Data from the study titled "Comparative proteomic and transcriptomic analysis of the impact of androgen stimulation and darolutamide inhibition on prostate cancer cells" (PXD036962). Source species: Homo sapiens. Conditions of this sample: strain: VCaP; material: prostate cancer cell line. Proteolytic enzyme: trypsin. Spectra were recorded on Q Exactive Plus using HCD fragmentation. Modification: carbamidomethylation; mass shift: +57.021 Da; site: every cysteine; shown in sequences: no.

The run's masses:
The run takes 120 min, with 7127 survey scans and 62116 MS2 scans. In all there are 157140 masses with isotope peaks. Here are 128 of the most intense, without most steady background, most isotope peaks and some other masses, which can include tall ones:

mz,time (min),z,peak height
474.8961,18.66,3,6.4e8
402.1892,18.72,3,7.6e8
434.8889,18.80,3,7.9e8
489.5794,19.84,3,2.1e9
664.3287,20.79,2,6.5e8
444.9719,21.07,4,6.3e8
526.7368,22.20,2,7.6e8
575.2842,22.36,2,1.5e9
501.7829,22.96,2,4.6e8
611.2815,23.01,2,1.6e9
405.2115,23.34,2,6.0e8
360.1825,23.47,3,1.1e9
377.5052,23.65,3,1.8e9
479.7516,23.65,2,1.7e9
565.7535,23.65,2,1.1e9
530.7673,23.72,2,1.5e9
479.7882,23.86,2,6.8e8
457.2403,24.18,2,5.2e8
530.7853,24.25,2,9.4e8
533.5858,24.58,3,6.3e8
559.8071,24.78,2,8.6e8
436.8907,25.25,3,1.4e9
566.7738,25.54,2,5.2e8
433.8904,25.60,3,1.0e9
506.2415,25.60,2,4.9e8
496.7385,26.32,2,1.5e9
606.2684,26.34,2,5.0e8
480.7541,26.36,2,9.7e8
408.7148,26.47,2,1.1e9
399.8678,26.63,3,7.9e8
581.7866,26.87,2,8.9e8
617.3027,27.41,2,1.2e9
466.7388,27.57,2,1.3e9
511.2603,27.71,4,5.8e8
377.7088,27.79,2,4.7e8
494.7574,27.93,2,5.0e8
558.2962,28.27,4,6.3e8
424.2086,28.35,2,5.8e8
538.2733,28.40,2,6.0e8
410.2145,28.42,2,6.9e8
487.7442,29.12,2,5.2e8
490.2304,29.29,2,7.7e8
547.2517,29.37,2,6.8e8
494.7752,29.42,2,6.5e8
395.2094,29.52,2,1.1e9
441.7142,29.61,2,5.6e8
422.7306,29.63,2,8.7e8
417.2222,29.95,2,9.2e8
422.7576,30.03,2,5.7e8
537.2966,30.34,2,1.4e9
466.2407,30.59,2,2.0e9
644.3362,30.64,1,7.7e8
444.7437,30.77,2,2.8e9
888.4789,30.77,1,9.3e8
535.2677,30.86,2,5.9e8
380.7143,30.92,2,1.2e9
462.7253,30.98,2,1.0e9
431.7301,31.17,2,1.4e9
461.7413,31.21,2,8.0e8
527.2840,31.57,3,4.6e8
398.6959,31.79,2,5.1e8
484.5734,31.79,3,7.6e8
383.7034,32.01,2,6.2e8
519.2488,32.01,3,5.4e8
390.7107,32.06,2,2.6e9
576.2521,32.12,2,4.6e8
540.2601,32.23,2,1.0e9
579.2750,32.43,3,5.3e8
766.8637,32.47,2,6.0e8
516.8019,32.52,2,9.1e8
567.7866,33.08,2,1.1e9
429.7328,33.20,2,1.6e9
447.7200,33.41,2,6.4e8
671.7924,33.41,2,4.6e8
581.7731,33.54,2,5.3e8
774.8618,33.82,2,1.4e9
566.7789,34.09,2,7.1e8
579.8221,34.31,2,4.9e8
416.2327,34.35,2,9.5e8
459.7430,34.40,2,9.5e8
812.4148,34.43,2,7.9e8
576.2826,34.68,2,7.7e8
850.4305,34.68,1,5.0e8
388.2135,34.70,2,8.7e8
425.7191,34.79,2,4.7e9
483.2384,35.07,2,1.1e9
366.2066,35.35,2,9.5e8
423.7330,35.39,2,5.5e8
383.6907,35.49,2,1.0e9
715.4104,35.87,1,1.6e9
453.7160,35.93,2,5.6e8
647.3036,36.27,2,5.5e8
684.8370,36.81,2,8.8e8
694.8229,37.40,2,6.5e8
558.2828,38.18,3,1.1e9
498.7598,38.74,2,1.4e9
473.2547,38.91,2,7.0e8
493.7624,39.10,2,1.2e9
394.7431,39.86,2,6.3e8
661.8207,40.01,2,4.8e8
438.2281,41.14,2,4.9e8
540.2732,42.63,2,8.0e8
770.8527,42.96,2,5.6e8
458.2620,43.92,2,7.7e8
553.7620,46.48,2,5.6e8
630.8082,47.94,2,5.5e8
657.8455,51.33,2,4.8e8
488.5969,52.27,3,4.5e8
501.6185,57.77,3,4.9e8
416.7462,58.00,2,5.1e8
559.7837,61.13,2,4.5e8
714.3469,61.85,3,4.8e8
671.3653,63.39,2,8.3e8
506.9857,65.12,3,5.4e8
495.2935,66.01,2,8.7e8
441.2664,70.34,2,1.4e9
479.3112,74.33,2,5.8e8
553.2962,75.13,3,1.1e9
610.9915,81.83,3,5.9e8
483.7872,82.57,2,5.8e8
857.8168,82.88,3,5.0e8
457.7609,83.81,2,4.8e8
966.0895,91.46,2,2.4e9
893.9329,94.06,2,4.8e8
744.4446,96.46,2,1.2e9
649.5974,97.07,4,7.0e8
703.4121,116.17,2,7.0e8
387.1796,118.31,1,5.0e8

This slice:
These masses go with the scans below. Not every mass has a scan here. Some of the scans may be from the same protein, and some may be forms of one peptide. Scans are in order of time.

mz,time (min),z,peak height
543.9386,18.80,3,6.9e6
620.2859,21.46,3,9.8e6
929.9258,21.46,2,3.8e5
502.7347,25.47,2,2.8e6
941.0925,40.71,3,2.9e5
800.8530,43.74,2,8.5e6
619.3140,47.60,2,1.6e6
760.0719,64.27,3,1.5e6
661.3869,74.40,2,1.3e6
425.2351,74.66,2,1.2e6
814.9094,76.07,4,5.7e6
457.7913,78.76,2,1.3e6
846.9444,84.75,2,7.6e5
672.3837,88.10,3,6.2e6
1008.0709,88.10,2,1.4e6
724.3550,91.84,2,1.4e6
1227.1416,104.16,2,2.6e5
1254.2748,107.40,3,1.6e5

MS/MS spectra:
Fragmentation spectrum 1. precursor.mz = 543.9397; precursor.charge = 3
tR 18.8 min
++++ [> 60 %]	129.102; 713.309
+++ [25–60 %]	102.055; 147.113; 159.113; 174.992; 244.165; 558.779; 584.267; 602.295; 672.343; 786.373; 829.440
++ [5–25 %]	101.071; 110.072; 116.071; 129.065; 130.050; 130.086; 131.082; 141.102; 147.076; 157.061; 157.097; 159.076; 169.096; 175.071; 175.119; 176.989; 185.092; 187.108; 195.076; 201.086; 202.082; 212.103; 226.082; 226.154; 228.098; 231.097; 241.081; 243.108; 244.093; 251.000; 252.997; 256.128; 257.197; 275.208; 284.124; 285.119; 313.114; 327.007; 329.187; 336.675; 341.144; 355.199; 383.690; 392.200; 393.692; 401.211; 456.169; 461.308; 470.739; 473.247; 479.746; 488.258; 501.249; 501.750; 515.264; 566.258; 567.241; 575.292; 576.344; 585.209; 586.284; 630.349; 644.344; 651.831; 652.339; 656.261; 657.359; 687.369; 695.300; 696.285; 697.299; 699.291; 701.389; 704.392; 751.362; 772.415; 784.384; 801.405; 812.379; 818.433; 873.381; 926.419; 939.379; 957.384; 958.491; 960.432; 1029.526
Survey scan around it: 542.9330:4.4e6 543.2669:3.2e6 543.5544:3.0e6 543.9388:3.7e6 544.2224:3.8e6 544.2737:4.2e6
Putative IDs:
* KPNEDEVNQDSVKK: near certain
Ion assignments: 129.102 y1-18, 713.309 b6, 147.113 y1, 584.267 b5, 102.055 immonium E, 818.433 y7, 812.379 b7, 515.264 y9-17^2, 226.154 b2, 130.086 y1-17, 461.308 y4, 801.405 y7-17, 275.208 y2, 101.071 immonium Q, 704.392 y6, 687.369 y6-17, 1029.526 y9-17, 695.300 b6-18, 784.384 a7, 696.285 b6-17, 341.144 int. PNE, 926.419 b8, 401.211 y7-17^2, 751.362 y13^2, 284.124 b5-17^2, 456.169 int. PNED, 566.258 b5-18, 567.241 b5-17, 257.197 y2-18

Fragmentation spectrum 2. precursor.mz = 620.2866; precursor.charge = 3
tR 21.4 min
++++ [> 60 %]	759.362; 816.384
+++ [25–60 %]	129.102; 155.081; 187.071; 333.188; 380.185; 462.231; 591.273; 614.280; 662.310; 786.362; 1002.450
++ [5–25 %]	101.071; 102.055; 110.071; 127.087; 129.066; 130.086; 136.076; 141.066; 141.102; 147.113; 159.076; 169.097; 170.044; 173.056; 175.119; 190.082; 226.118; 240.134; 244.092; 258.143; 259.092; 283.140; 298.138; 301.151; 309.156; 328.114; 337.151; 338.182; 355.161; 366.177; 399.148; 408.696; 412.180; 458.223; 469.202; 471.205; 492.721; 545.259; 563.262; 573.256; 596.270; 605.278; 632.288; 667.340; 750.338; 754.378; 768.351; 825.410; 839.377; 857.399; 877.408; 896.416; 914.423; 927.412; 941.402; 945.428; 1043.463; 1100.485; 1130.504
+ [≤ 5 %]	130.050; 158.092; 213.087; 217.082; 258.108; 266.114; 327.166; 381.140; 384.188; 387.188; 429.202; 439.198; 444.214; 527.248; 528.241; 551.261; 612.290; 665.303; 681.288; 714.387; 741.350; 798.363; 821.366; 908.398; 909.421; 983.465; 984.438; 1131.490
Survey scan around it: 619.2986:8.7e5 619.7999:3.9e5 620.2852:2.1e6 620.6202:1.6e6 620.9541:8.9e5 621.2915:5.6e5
Putative IDs:
* KEEASSPGAGEGPAEEGTR: near certain
Ion assignments: 816.384 y8, 759.362 y7, 662.310 y6, 380.185 y7^2, 591.273 y5, 462.231 y4, 333.188 y3, 786.362 b8, 614.280 y13^2, 187.071 int. GE, 1002.450 y10, 155.081 int. PG, 632.288 b6, 102.055 immonium E, 175.119 y1, 408.696 y8^2, 226.118 int. PGA, 857.399 b9, 914.423 b10, 127.087 int. PG-28, 412.180 int. PGAGE, 945.428 y9, 240.134 b2-18, 101.071 int. GA-28, 244.092 int. GEG, 141.102 int. PA-28, 159.076 int. AS, 169.097 int. PA, 1043.463 b11, 1100.485 b12, 458.223 b4, 573.256 y5-18, 298.138 int. PAE, 1130.504 y12, 258.143 b2, 545.259 b5, 896.416 b10-18, 492.721 y10-18^2, 605.278 y13-18^2, 129.066 int. GA, 355.161 int. EGPA, 259.092 int. EE, 469.202 int. PGAGEG, 768.351 b8-18, 283.140 int. PGAG, 141.066 int. AS-18, 927.412 y9-18, 984.438 y10-18, 387.188 b3, 527.248 b5-18, 258.108 int. AGE, 741.350 y7-18, 429.202 b9^2, 528.241 y11-18^2, 158.092 y1-17

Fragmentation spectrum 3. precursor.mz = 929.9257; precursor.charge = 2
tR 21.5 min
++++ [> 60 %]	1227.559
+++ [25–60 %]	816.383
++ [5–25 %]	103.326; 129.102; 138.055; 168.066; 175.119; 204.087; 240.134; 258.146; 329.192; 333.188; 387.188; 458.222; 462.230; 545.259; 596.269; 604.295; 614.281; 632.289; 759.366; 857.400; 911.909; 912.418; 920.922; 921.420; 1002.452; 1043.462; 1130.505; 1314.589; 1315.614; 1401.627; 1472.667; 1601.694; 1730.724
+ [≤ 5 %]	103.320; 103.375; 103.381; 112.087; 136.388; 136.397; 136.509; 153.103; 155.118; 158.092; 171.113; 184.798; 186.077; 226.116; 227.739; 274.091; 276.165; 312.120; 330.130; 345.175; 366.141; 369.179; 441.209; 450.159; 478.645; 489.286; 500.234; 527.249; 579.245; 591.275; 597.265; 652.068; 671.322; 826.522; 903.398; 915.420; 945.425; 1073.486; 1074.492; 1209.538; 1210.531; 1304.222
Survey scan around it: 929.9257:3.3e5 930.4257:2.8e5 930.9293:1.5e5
Same neutral mass as scan 2, at another charge and at about the same time. Recurring here: that scan's y4, y5, y7, y8, y9, y10, y12 and y13^2.
Putative IDs:
* KEEASSPGAGEGPAEEGTR: near certain
Ion assignments: 1227.559 y13, 816.383 y8, 1314.589 y14, 1002.452 y10, 1401.627 y15, 632.289 b6, 614.281 y13^2, 240.134 b2-18, 462.230 y4, 1130.505 y12, 333.188 y3, 921.420 precursor-17^2, 1472.667 y16, 458.222 b4, 1601.694 y17, 857.400 b9, 604.295 a6, 175.119 y1, 387.188 b3, 759.366 y7, 545.259 b5, 258.146 b2, 920.922 precursor-18^2, 1730.724 y18, 1043.462 b11, 369.179 b3-18, 945.425 y9, 591.275 y5, 330.130 int. EEA, 527.249 b5-18, 1073.486 y11, 1210.531 y13-17, 1209.538 y13-18, 312.120 int. EEA-18, 276.165 y2, 158.092 y1-17, 112.087 immonium R-17

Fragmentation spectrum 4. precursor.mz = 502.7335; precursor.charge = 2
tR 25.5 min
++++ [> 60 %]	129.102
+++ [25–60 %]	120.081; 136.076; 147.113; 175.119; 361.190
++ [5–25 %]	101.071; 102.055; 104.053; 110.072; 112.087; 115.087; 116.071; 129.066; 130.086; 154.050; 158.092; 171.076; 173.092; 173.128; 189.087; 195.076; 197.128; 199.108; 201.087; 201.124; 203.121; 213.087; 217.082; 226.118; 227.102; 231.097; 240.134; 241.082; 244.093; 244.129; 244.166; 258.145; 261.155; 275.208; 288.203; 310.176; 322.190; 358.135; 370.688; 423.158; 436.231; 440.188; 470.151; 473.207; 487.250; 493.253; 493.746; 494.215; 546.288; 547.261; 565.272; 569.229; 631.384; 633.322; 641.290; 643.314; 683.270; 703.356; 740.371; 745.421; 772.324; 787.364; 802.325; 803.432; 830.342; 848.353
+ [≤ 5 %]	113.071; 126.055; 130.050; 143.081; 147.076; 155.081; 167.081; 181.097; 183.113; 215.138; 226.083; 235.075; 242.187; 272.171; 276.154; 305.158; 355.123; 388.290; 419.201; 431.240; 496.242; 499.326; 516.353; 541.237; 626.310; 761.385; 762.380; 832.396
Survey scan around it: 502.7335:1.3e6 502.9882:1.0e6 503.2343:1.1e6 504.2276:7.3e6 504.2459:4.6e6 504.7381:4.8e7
Putative IDs:
* [Gln->pyro-Glu]-QGDRENFR: near certain
Ion assignments: 175.119 y1, 361.190 y5^2, 120.081 immonium F, 102.055 immonium E, 683.270 b6, 436.231 y3, 565.272 y4, 158.092 y1-17, 112.087 immonium R-17, 101.071 immonium Q, 322.190 y2, 703.356 y5-18, 440.188 b4, 423.158 b4-17, 547.261 y4-18, 494.215 precursor-17^2, 830.342 b7, 569.229 b5, 305.158 y2-17, 541.237 a5, 419.201 y3-17

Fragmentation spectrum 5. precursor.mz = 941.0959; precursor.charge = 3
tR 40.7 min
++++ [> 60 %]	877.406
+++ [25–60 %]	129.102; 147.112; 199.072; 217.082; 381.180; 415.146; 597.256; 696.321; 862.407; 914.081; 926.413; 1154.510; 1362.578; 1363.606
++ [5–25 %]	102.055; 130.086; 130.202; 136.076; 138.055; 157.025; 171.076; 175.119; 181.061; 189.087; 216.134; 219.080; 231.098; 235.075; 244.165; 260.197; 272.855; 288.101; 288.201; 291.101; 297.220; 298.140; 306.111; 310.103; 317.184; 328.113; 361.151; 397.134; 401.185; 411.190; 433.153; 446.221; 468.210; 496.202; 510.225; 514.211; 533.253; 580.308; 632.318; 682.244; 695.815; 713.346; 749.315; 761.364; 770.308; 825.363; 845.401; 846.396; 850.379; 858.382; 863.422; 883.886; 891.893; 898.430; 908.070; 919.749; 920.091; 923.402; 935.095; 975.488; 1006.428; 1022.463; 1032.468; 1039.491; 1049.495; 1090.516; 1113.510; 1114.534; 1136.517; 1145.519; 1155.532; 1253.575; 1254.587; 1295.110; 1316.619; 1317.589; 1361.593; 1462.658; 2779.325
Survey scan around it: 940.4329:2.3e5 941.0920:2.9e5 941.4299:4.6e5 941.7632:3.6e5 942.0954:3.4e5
Putative IDs:
* ESESVSKEEKEQNYDLTEVSESM[Oxidation]K: near certain
Ion assignments: 129.102 y1-18, 597.256 y5, 199.072 b2-18, 147.112 y1, 415.146 b4-18, 381.180 y3, 862.407 y8-64, 696.321 y6, 926.413 y8, 1154.510 y10, 217.082 b2, 920.091 precursor-64^3+i, 328.113 b3-18, 533.253 y5-64, 1039.491 y9, 1317.589 y11, 761.364 y7-64, 825.363 y7, 510.225 y4, 514.211 b5-18, 102.055 a1, 317.184 y3-64, 136.076 immonium Y, 433.153 b4, 1145.519 y19^2, 1136.517 y10-18, 858.382 b8-18, 919.749 precursor-64^3, 935.095 precursor-18^3, 189.087 a2, 130.086 y1-17, 1022.463 y9-17, 695.815 b12^2, 891.893 b15^2, 446.221 y4-64

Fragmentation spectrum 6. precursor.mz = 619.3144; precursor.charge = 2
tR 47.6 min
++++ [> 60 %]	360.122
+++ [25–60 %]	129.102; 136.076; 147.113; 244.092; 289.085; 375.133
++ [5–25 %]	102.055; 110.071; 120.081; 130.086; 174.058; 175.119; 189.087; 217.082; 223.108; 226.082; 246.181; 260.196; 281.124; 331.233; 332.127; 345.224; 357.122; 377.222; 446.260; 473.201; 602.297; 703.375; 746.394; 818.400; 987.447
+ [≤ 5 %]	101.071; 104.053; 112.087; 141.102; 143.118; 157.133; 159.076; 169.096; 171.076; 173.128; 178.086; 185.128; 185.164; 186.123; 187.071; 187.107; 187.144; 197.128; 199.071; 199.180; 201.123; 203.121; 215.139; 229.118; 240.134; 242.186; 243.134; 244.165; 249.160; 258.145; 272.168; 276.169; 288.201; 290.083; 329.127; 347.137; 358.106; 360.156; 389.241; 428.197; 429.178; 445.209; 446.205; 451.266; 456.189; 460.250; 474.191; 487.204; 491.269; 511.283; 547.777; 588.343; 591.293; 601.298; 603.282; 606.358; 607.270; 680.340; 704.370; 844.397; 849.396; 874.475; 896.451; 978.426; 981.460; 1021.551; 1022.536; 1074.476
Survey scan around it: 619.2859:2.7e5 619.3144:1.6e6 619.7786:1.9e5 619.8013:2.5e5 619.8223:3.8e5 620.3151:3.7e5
Putative IDs:
* SEFKDIEEIK: very likely
Ion assignments: 147.113 y1, 129.102 y1-18, 260.196 y2, 130.086 y1-17, 120.081 immonium F, 217.082 b2, 746.394 y6, 189.087 a2, 102.055 immonium E, 874.475 y7, 242.186 y2-18, 607.270 b5, 1021.551 y8, 389.241 y3, 199.071 b2-18, 511.283 y8^2, 849.396 b7, 978.426 b8
Probable second peptide in the scan: YSGSYNDYLR, 2+, precursor 619.28. Ions: 175.119 y1, 288.201 y2, 451.266 y3, 680.340 y5, 987.447 y8, 1074.476 y9

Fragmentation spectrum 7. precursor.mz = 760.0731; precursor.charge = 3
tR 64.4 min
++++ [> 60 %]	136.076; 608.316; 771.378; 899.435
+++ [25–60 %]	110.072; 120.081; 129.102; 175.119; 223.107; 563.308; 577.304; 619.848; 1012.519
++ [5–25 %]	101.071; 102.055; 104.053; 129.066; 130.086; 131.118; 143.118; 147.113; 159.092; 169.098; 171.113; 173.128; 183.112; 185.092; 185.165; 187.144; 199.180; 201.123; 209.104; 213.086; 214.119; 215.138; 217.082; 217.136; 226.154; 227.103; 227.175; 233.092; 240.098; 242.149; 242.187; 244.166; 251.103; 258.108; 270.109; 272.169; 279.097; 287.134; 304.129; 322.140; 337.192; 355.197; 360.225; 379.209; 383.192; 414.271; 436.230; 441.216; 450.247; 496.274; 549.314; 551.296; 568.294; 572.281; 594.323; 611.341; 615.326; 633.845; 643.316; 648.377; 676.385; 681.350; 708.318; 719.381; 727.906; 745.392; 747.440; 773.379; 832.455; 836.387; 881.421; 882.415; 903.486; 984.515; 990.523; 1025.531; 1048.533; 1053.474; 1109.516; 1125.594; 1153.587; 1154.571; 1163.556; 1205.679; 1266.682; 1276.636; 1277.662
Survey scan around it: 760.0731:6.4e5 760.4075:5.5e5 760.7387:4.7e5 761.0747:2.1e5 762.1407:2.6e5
Putative IDs:
* YSALHAKPN[Deamidated]GLILQYGTAGFR: very likely
Ion assignments: 136.076 immonium Y, 771.378 y7, 899.435 y8, 608.316 y6, 1012.519 y9, 120.081 immonium F, 110.072 immonium H, 577.304 b11^2, 619.848 y11^2, 175.119 y1, 223.107 a2, 563.308 y10^2, 882.415 y8-17, 304.129 b3-18, 643.316 b6, 572.281 b5, 199.180 int. LI-28, 322.140 b3, 251.103 b2, 1153.587 b11, 101.071 immonium Q, 496.274 int. PN[Deamidated]GLI, 633.845 b12^2, 441.216 y8-18^2, 1125.594 y10, 450.247 y4, 233.092 b2-18, 881.421 y8-18, 227.175 int. LI, 1266.682 b12, 611.341 y11-17^2, 143.118 int. GL-28, 383.192 int. PN[Deamidated]GL, 379.209 y3, 242.149 int. LQ, 270.109 int. PN[Deamidated]G, 171.113 int. GL, 287.134 int. GTAG, 551.296 y5, 129.066 int. AG, 209.104 int. HA, 226.154 int. KP, 745.392 y14-18^2, 615.326 a6, 568.294 b11-18^2, 185.092 int. PN[Deamidated]-28, 213.086 int. PN[Deamidated]

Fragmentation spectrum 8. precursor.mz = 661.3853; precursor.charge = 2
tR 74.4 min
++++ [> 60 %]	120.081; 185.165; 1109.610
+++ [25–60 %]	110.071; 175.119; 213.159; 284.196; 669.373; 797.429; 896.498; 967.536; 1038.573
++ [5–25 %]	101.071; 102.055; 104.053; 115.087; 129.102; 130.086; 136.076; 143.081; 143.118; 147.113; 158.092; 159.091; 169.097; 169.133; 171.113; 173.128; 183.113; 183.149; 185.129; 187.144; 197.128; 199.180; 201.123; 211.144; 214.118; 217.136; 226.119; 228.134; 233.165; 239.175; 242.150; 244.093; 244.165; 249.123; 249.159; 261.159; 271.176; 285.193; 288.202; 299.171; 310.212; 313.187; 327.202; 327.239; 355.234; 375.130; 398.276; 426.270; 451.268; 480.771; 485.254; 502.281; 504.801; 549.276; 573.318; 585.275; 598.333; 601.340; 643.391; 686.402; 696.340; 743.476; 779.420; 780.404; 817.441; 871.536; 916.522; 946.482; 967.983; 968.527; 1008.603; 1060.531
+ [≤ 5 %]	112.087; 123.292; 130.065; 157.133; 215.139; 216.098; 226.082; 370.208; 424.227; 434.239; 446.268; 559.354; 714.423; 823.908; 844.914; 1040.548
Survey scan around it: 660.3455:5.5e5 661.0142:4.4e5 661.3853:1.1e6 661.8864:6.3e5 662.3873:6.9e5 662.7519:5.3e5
Putative IDs:
* LVAAAVQAFYLR: near certain
Ion assignments: 120.081 immonium F, 185.165 a2, 1109.610 y10, 213.159 b2, 797.429 y6, 175.119 y1, 896.498 y7, 967.536 y8, 1038.573 y9, 284.196 b3, 669.373 y5, 136.076 immonium Y, 214.118 int. AAA, 143.118 int. VA-28, 101.071 immonium Q, 598.333 y4, 313.187 int. VAAA, 143.081 int. AA, 242.150 int. VAA, 355.234 b4, 171.113 int. VA, 780.404 y6-17, 288.202 y2, 228.134 int. VQ, 426.270 b5, 158.092 y1-17, 299.171 int. AVQ, 451.268 y3, 115.087 int. AA-28, 271.176 y2-17, 327.239 a4, 398.276 a5, 370.208 int. AAVQ, 434.239 y3-17, 112.087 immonium R-17

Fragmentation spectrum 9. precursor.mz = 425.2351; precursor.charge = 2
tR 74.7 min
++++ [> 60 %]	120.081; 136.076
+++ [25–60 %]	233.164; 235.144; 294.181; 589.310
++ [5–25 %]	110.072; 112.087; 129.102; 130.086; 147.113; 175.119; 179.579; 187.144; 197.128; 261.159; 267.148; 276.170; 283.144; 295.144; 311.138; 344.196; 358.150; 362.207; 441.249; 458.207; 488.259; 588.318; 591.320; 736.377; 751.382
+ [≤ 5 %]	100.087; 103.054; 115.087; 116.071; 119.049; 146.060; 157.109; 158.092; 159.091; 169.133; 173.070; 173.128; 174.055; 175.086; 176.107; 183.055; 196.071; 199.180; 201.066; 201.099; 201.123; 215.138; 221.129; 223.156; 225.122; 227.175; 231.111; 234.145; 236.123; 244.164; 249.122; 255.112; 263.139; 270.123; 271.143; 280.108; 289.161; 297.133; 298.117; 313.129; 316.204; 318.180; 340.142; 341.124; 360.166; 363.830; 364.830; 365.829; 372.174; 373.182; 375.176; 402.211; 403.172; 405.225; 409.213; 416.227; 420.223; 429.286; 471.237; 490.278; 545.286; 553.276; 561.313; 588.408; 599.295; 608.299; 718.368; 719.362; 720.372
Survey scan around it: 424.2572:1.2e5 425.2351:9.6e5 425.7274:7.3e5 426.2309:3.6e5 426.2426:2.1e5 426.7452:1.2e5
Putative IDs:
* LFTANQR: likely
* ISMRQSK: long shot
More than one sequence is compatible with the scan.
Ion assignments, taking the likeliest candidate: 120.081 immonium F, 233.164 a2, 589.310 y5, 175.119 y1, 261.159 b2, 736.377 y6, 112.087 immonium R-17, 344.196 b3-18, 488.259 y4, 362.207 b3, 718.368 y6-18, 158.092 y1-17, 471.237 y4-17, 416.227 precursor-18^2, 236.123 y4-17^2, 157.109 y1-18

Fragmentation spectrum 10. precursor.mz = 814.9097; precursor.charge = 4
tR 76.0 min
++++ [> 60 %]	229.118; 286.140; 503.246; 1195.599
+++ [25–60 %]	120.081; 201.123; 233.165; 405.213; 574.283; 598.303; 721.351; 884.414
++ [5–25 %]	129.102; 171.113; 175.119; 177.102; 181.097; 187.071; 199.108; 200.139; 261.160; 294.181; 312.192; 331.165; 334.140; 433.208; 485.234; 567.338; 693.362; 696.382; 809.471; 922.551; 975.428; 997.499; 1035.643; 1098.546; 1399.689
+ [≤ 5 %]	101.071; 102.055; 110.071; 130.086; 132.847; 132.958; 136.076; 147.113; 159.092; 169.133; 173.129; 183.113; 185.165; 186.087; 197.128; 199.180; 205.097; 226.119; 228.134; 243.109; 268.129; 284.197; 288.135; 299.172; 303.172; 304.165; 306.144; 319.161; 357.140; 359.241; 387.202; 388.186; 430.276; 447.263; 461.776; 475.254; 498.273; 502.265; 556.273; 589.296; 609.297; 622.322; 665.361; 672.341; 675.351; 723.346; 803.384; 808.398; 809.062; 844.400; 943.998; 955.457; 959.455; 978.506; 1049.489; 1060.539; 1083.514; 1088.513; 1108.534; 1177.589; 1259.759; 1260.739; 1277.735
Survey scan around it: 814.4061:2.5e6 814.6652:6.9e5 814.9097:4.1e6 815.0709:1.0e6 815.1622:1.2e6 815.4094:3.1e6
Putative IDs:
* FLSDANGLHLFQM[Oxidation]GTDSQNQILLEHAALR with an M+1 precursor: likely
* FLSDAN[Deamidated]GLHLFQM[Oxidation]GTDSQNQILLEHAALR: long shot
* FLSDANGLHLFQM[Oxidation]GTDSQ[Deamidated]NQILLEHAALR: long shot
The 1 Da shift has two readings: isotope or deamidation.
Ion assignments, taking the likeliest candidate: 120.081 immonium F, 233.165 a2, 922.551 y8, 261.160 b2, 809.471 y7, 696.382 y6, 567.338 y5, 175.119 y1, 1035.643 y9, 110.071 immonium H, 102.055 immonium E, 101.071 immonium Q, 430.276 y4, 955.457 b9, 359.241 y3, 672.341 b12^2, 461.776 y8^2, 1277.735 y11, 498.273 y13^3

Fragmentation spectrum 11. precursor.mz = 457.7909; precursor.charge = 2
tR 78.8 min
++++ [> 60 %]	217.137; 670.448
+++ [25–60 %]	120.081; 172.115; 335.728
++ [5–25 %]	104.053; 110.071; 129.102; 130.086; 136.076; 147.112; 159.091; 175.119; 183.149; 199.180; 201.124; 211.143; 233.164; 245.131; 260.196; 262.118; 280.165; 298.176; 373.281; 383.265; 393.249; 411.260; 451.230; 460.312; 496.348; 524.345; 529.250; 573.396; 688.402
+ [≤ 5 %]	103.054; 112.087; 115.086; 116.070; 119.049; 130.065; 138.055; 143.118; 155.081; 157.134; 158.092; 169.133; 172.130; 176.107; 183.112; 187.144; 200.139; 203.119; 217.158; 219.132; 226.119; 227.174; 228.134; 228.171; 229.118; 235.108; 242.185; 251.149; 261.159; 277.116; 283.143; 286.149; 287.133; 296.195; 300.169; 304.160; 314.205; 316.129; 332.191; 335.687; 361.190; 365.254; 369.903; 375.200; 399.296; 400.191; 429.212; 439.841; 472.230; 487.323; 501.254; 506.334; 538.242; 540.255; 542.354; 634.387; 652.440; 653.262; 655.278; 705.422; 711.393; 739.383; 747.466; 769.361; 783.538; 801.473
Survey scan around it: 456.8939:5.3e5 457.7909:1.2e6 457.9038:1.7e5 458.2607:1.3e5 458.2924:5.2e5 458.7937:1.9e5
Putative IDs:
* MLPLSLLK: near certain
Ion assignments: 217.137 a2, 670.448 y6, 335.728 y6^2, 104.053 immonium M, 460.312 y4, 183.149 int. LP-28, 411.260 int. LPLS, 298.176 int. PLS, 147.112 y1, 129.102 y1-18, 573.396 y5, 260.196 y2, 211.143 int. LP, 130.086 y1-17, 245.131 b2, 383.265 y7-18^2, 280.165 int. PLS-18, 199.180 int. LL-28, 524.345 int. PLSLL, 373.281 y3, 201.124 int. LS, 314.205 int. LSL, 296.195 int. LSL-18, 652.440 y6-18, 227.174 int. LL, 783.538 y7, 242.185 y2-18, 183.112 int. LS-18

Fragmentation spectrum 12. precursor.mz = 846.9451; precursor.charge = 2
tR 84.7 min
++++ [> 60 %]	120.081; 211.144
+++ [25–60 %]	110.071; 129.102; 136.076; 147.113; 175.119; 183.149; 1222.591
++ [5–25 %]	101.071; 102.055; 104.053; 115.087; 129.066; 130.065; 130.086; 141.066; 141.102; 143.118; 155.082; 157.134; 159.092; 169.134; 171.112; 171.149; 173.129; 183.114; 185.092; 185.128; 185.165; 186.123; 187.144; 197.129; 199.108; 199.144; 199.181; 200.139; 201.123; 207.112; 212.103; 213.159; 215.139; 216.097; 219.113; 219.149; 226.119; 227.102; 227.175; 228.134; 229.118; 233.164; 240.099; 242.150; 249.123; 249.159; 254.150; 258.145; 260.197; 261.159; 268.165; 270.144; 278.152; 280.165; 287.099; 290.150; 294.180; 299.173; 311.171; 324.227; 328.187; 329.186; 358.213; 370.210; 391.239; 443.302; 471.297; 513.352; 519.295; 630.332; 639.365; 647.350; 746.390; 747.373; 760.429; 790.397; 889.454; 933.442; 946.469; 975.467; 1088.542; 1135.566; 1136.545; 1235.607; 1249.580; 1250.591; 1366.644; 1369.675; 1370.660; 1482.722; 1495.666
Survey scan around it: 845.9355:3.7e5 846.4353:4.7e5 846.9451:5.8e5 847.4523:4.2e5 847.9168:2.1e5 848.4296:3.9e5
Putative IDs:
* LPLFSSCQIQQLMK: near certain
Ion assignments: 120.081 immonium F, 211.144 b2, 183.149 a2, 129.102 y1-18, 147.113 y1, 1222.591 y10, 130.086 y1-17, 1369.675 y11, 101.071 immonium Q, 278.152 y2, 324.227 b3, 647.350 y5, 104.053 immonium M, 1135.566 y9, 358.213 int. PLF, 790.397 y13^2, 1482.722 y12, 519.295 y4, 933.442 b8, 760.429 y6, 630.332 y5-17, 471.297 b4, 370.210 int. QIQ, 391.239 y3, 443.302 a4
Probable second peptide in the scan: VVEMFLNDWNSIAR, 2+, precursor 847.42. Ions: 175.119 y1, 199.144 b2, 328.187 b3, 746.390 y6, 975.467 y8, 1088.542 y9, 1235.607 y10

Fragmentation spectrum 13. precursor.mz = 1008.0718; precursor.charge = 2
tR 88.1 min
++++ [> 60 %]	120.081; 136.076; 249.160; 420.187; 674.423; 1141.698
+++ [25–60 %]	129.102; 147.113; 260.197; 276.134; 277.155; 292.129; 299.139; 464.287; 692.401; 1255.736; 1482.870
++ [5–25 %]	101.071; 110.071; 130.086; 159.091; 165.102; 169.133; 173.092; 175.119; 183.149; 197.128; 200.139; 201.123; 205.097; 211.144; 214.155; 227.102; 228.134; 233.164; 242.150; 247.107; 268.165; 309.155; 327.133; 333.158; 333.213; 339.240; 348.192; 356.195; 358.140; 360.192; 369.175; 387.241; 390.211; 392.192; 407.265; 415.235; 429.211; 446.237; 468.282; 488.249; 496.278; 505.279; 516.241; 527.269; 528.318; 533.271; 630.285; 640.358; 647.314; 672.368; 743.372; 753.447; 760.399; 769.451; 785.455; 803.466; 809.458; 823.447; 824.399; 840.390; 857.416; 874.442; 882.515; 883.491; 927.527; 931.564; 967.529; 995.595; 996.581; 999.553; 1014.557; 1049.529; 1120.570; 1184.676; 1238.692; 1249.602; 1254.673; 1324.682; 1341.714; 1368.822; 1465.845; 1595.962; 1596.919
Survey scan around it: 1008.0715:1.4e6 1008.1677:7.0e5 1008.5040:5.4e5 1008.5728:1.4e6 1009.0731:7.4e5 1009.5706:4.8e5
Putative IDs:
* SGFQINLNPLKEPLGFIK: near certain
Ion assignments: 674.423 y6, 120.081 immonium F, 1141.698 y10, 420.187 b4, 292.129 b3, 1255.736 y11, 147.113 y1, 129.102 y1-18, 276.134 int. FQ, 260.197 y2, 1482.870 y13, 464.287 y4, 803.466 y7, 533.271 b5, 101.071 immonium Q, 760.399 b7, 785.455 y7-18, 228.134 int. IN, 130.086 y1-17, 1368.822 y12, 630.285 b6-17, 931.564 y8, 415.235 int. PLGF, 227.102 int. EP, 242.150 int. QI, 505.279 a5, 647.314 b6, 1341.714 b12, 743.372 b7-17, 339.240 int. PLK, 268.165 int. PLG, 857.416 b8-17, 183.149 int. PL-28, 211.144 int. PL, 333.158 int. GFQ, 1595.962 y14, 407.265 y3, 1465.845 y13-17, 205.097 int. GF, 516.241 b5-17, 999.553 precursor-17^2, 927.527 y16-17^2, 200.139 int. IN-28, 356.195 int. QIN, 468.282 int. PLKE, 528.318 int. PLGFI, 214.155 int. QI-28, 392.192 a4, 874.442 b8, 446.237 int. GFQI, 1324.682 b12-17

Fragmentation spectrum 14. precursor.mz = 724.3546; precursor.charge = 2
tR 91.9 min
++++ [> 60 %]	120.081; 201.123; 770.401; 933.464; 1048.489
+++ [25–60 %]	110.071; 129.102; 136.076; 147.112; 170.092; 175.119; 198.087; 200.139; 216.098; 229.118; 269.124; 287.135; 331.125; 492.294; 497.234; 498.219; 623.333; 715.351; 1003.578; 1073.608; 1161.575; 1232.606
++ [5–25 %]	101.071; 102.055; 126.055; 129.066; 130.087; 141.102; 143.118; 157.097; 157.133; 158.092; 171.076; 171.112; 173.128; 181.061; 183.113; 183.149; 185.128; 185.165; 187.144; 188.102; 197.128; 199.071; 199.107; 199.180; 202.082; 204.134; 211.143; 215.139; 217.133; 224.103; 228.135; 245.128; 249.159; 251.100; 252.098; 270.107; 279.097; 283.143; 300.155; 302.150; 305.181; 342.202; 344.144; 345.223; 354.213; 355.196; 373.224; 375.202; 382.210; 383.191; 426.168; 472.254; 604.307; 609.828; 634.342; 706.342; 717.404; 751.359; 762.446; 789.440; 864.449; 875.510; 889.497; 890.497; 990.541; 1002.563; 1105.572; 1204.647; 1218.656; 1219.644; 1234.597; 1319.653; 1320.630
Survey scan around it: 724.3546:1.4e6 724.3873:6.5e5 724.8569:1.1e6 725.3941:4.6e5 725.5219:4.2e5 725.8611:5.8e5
Putative IDs:
* QSALDYFMFAVR: near certain
Ion assignments: 933.464 y7, 1048.489 y8, 201.123 int. LD-28, 120.081 immonium F, 770.401 y6, 229.118 int. LD, 175.119 y1, 136.076 immonium Y, 623.333 y5, 198.087 b2-18, 1232.606 y10, 216.098 b2, 1161.575 y9, 269.124 b3-18, 715.351 precursor-18^2, 497.234 b5-18, 287.135 b3, 492.294 y4, 498.219 b5-17, 345.223 y3, 101.071 a1, 1319.653 y11, 188.102 a2, 382.210 b4-18, 157.133 int. AL-28, 300.155 int. ALD, 383.191 b4-17, 143.118 int. AV-28, 171.112 int. AV, 185.128 int. AL, 199.071 b2-17, 158.092 y1-17, 270.107 b3-17, 279.097 int. DY, 426.168 int. DYF

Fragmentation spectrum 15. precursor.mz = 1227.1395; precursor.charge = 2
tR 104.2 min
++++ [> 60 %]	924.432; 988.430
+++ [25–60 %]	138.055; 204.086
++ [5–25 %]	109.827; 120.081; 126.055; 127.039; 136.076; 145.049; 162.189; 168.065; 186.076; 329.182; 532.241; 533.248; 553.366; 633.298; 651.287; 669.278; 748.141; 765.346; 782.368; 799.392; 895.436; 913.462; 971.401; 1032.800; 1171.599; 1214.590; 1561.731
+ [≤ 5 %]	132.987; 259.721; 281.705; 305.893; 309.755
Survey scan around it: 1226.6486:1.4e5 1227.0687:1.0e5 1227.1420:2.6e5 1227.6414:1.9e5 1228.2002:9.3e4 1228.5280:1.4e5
Putative IDs:
* ADTNLGNILLNVLIPPNM[Oxidation]PCTR with an M+1 precursor: toss-up
Ion assignments: 924.432 y8-64, 988.430 y8, 782.368 b8-17, 799.392 b8, 1214.590 y10, 895.436 b9-17, 971.401 y8-17, 669.278 b7-17, 533.248 y4, 329.182 int. TNL

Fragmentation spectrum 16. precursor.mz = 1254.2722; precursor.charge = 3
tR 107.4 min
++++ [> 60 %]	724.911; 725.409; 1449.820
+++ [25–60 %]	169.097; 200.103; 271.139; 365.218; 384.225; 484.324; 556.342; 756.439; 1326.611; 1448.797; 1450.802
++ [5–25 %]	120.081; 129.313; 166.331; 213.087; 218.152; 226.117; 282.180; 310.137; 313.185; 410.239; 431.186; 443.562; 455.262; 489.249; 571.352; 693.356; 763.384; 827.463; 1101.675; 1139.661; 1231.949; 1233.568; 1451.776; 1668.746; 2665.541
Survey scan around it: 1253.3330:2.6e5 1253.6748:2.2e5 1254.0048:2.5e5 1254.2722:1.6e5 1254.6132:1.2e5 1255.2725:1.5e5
Putative IDs: not identified

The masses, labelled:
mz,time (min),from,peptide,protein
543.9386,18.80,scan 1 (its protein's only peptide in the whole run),KPNEDEVNQDSVKK,KIAA1143 (rests on one peptide)
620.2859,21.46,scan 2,KEEASSPGAGEGPAEEGTR,FAM83H
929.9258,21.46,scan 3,KEEASSPGAGEGPAEEGTR,FAM83H
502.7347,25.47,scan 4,[Gln->pyro-Glu]-QGDRENFR,DCAF1
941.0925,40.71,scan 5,ESESVSKEEKEQNYDLTEVSESM[Oxidation]K,ECD
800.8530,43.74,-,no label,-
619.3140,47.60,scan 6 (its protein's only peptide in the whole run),SEFKDIEEIK,GJB2 (rests on one peptide)
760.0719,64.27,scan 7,YSALHAKPN[Deamidated]GLILQYGTAGFR,PGM3
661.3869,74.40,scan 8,LVAAAVQAFYLR,ECD
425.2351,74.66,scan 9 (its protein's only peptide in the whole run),LFTANQR (uncertain),"CENPE, if the peptide is right (rests on one peptide)"
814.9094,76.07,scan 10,FLSDANGLHLFQM[Oxidation]GTDSQNQILLEHAALR with an M+1 precursor (uncertain),KDM3B
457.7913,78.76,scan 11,MLPLSLLK,LSM4
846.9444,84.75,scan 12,LPLFSSCQIQQLMK,DCAF1
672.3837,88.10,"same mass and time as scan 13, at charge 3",SGFQINLNPLKEPLGFIK,SYPL1
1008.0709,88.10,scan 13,SGFQINLNPLKEPLGFIK,SYPL1
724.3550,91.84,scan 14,QSALDYFMFAVR,OGFR
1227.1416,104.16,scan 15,ADTNLGNILLNVLIPPNM[Oxidation]PCTR with an M+1 precursor (uncertain),"NUP50, if the peptide is right"
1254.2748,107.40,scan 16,no label,-

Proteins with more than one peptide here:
- Scans 4 and 12: 2 peptides of DDB1- and CUL4-associated factor 1 (DCAF1, Q9Y4B6). These scans cover residues 272-279 and 778-791 of its 1507 residues.
- Scans 5 and 8: 2 peptides of Protein ecdysoneless homolog (ECD, O95905). These scans cover residues 227-238 and 435-458 of its 644 residues.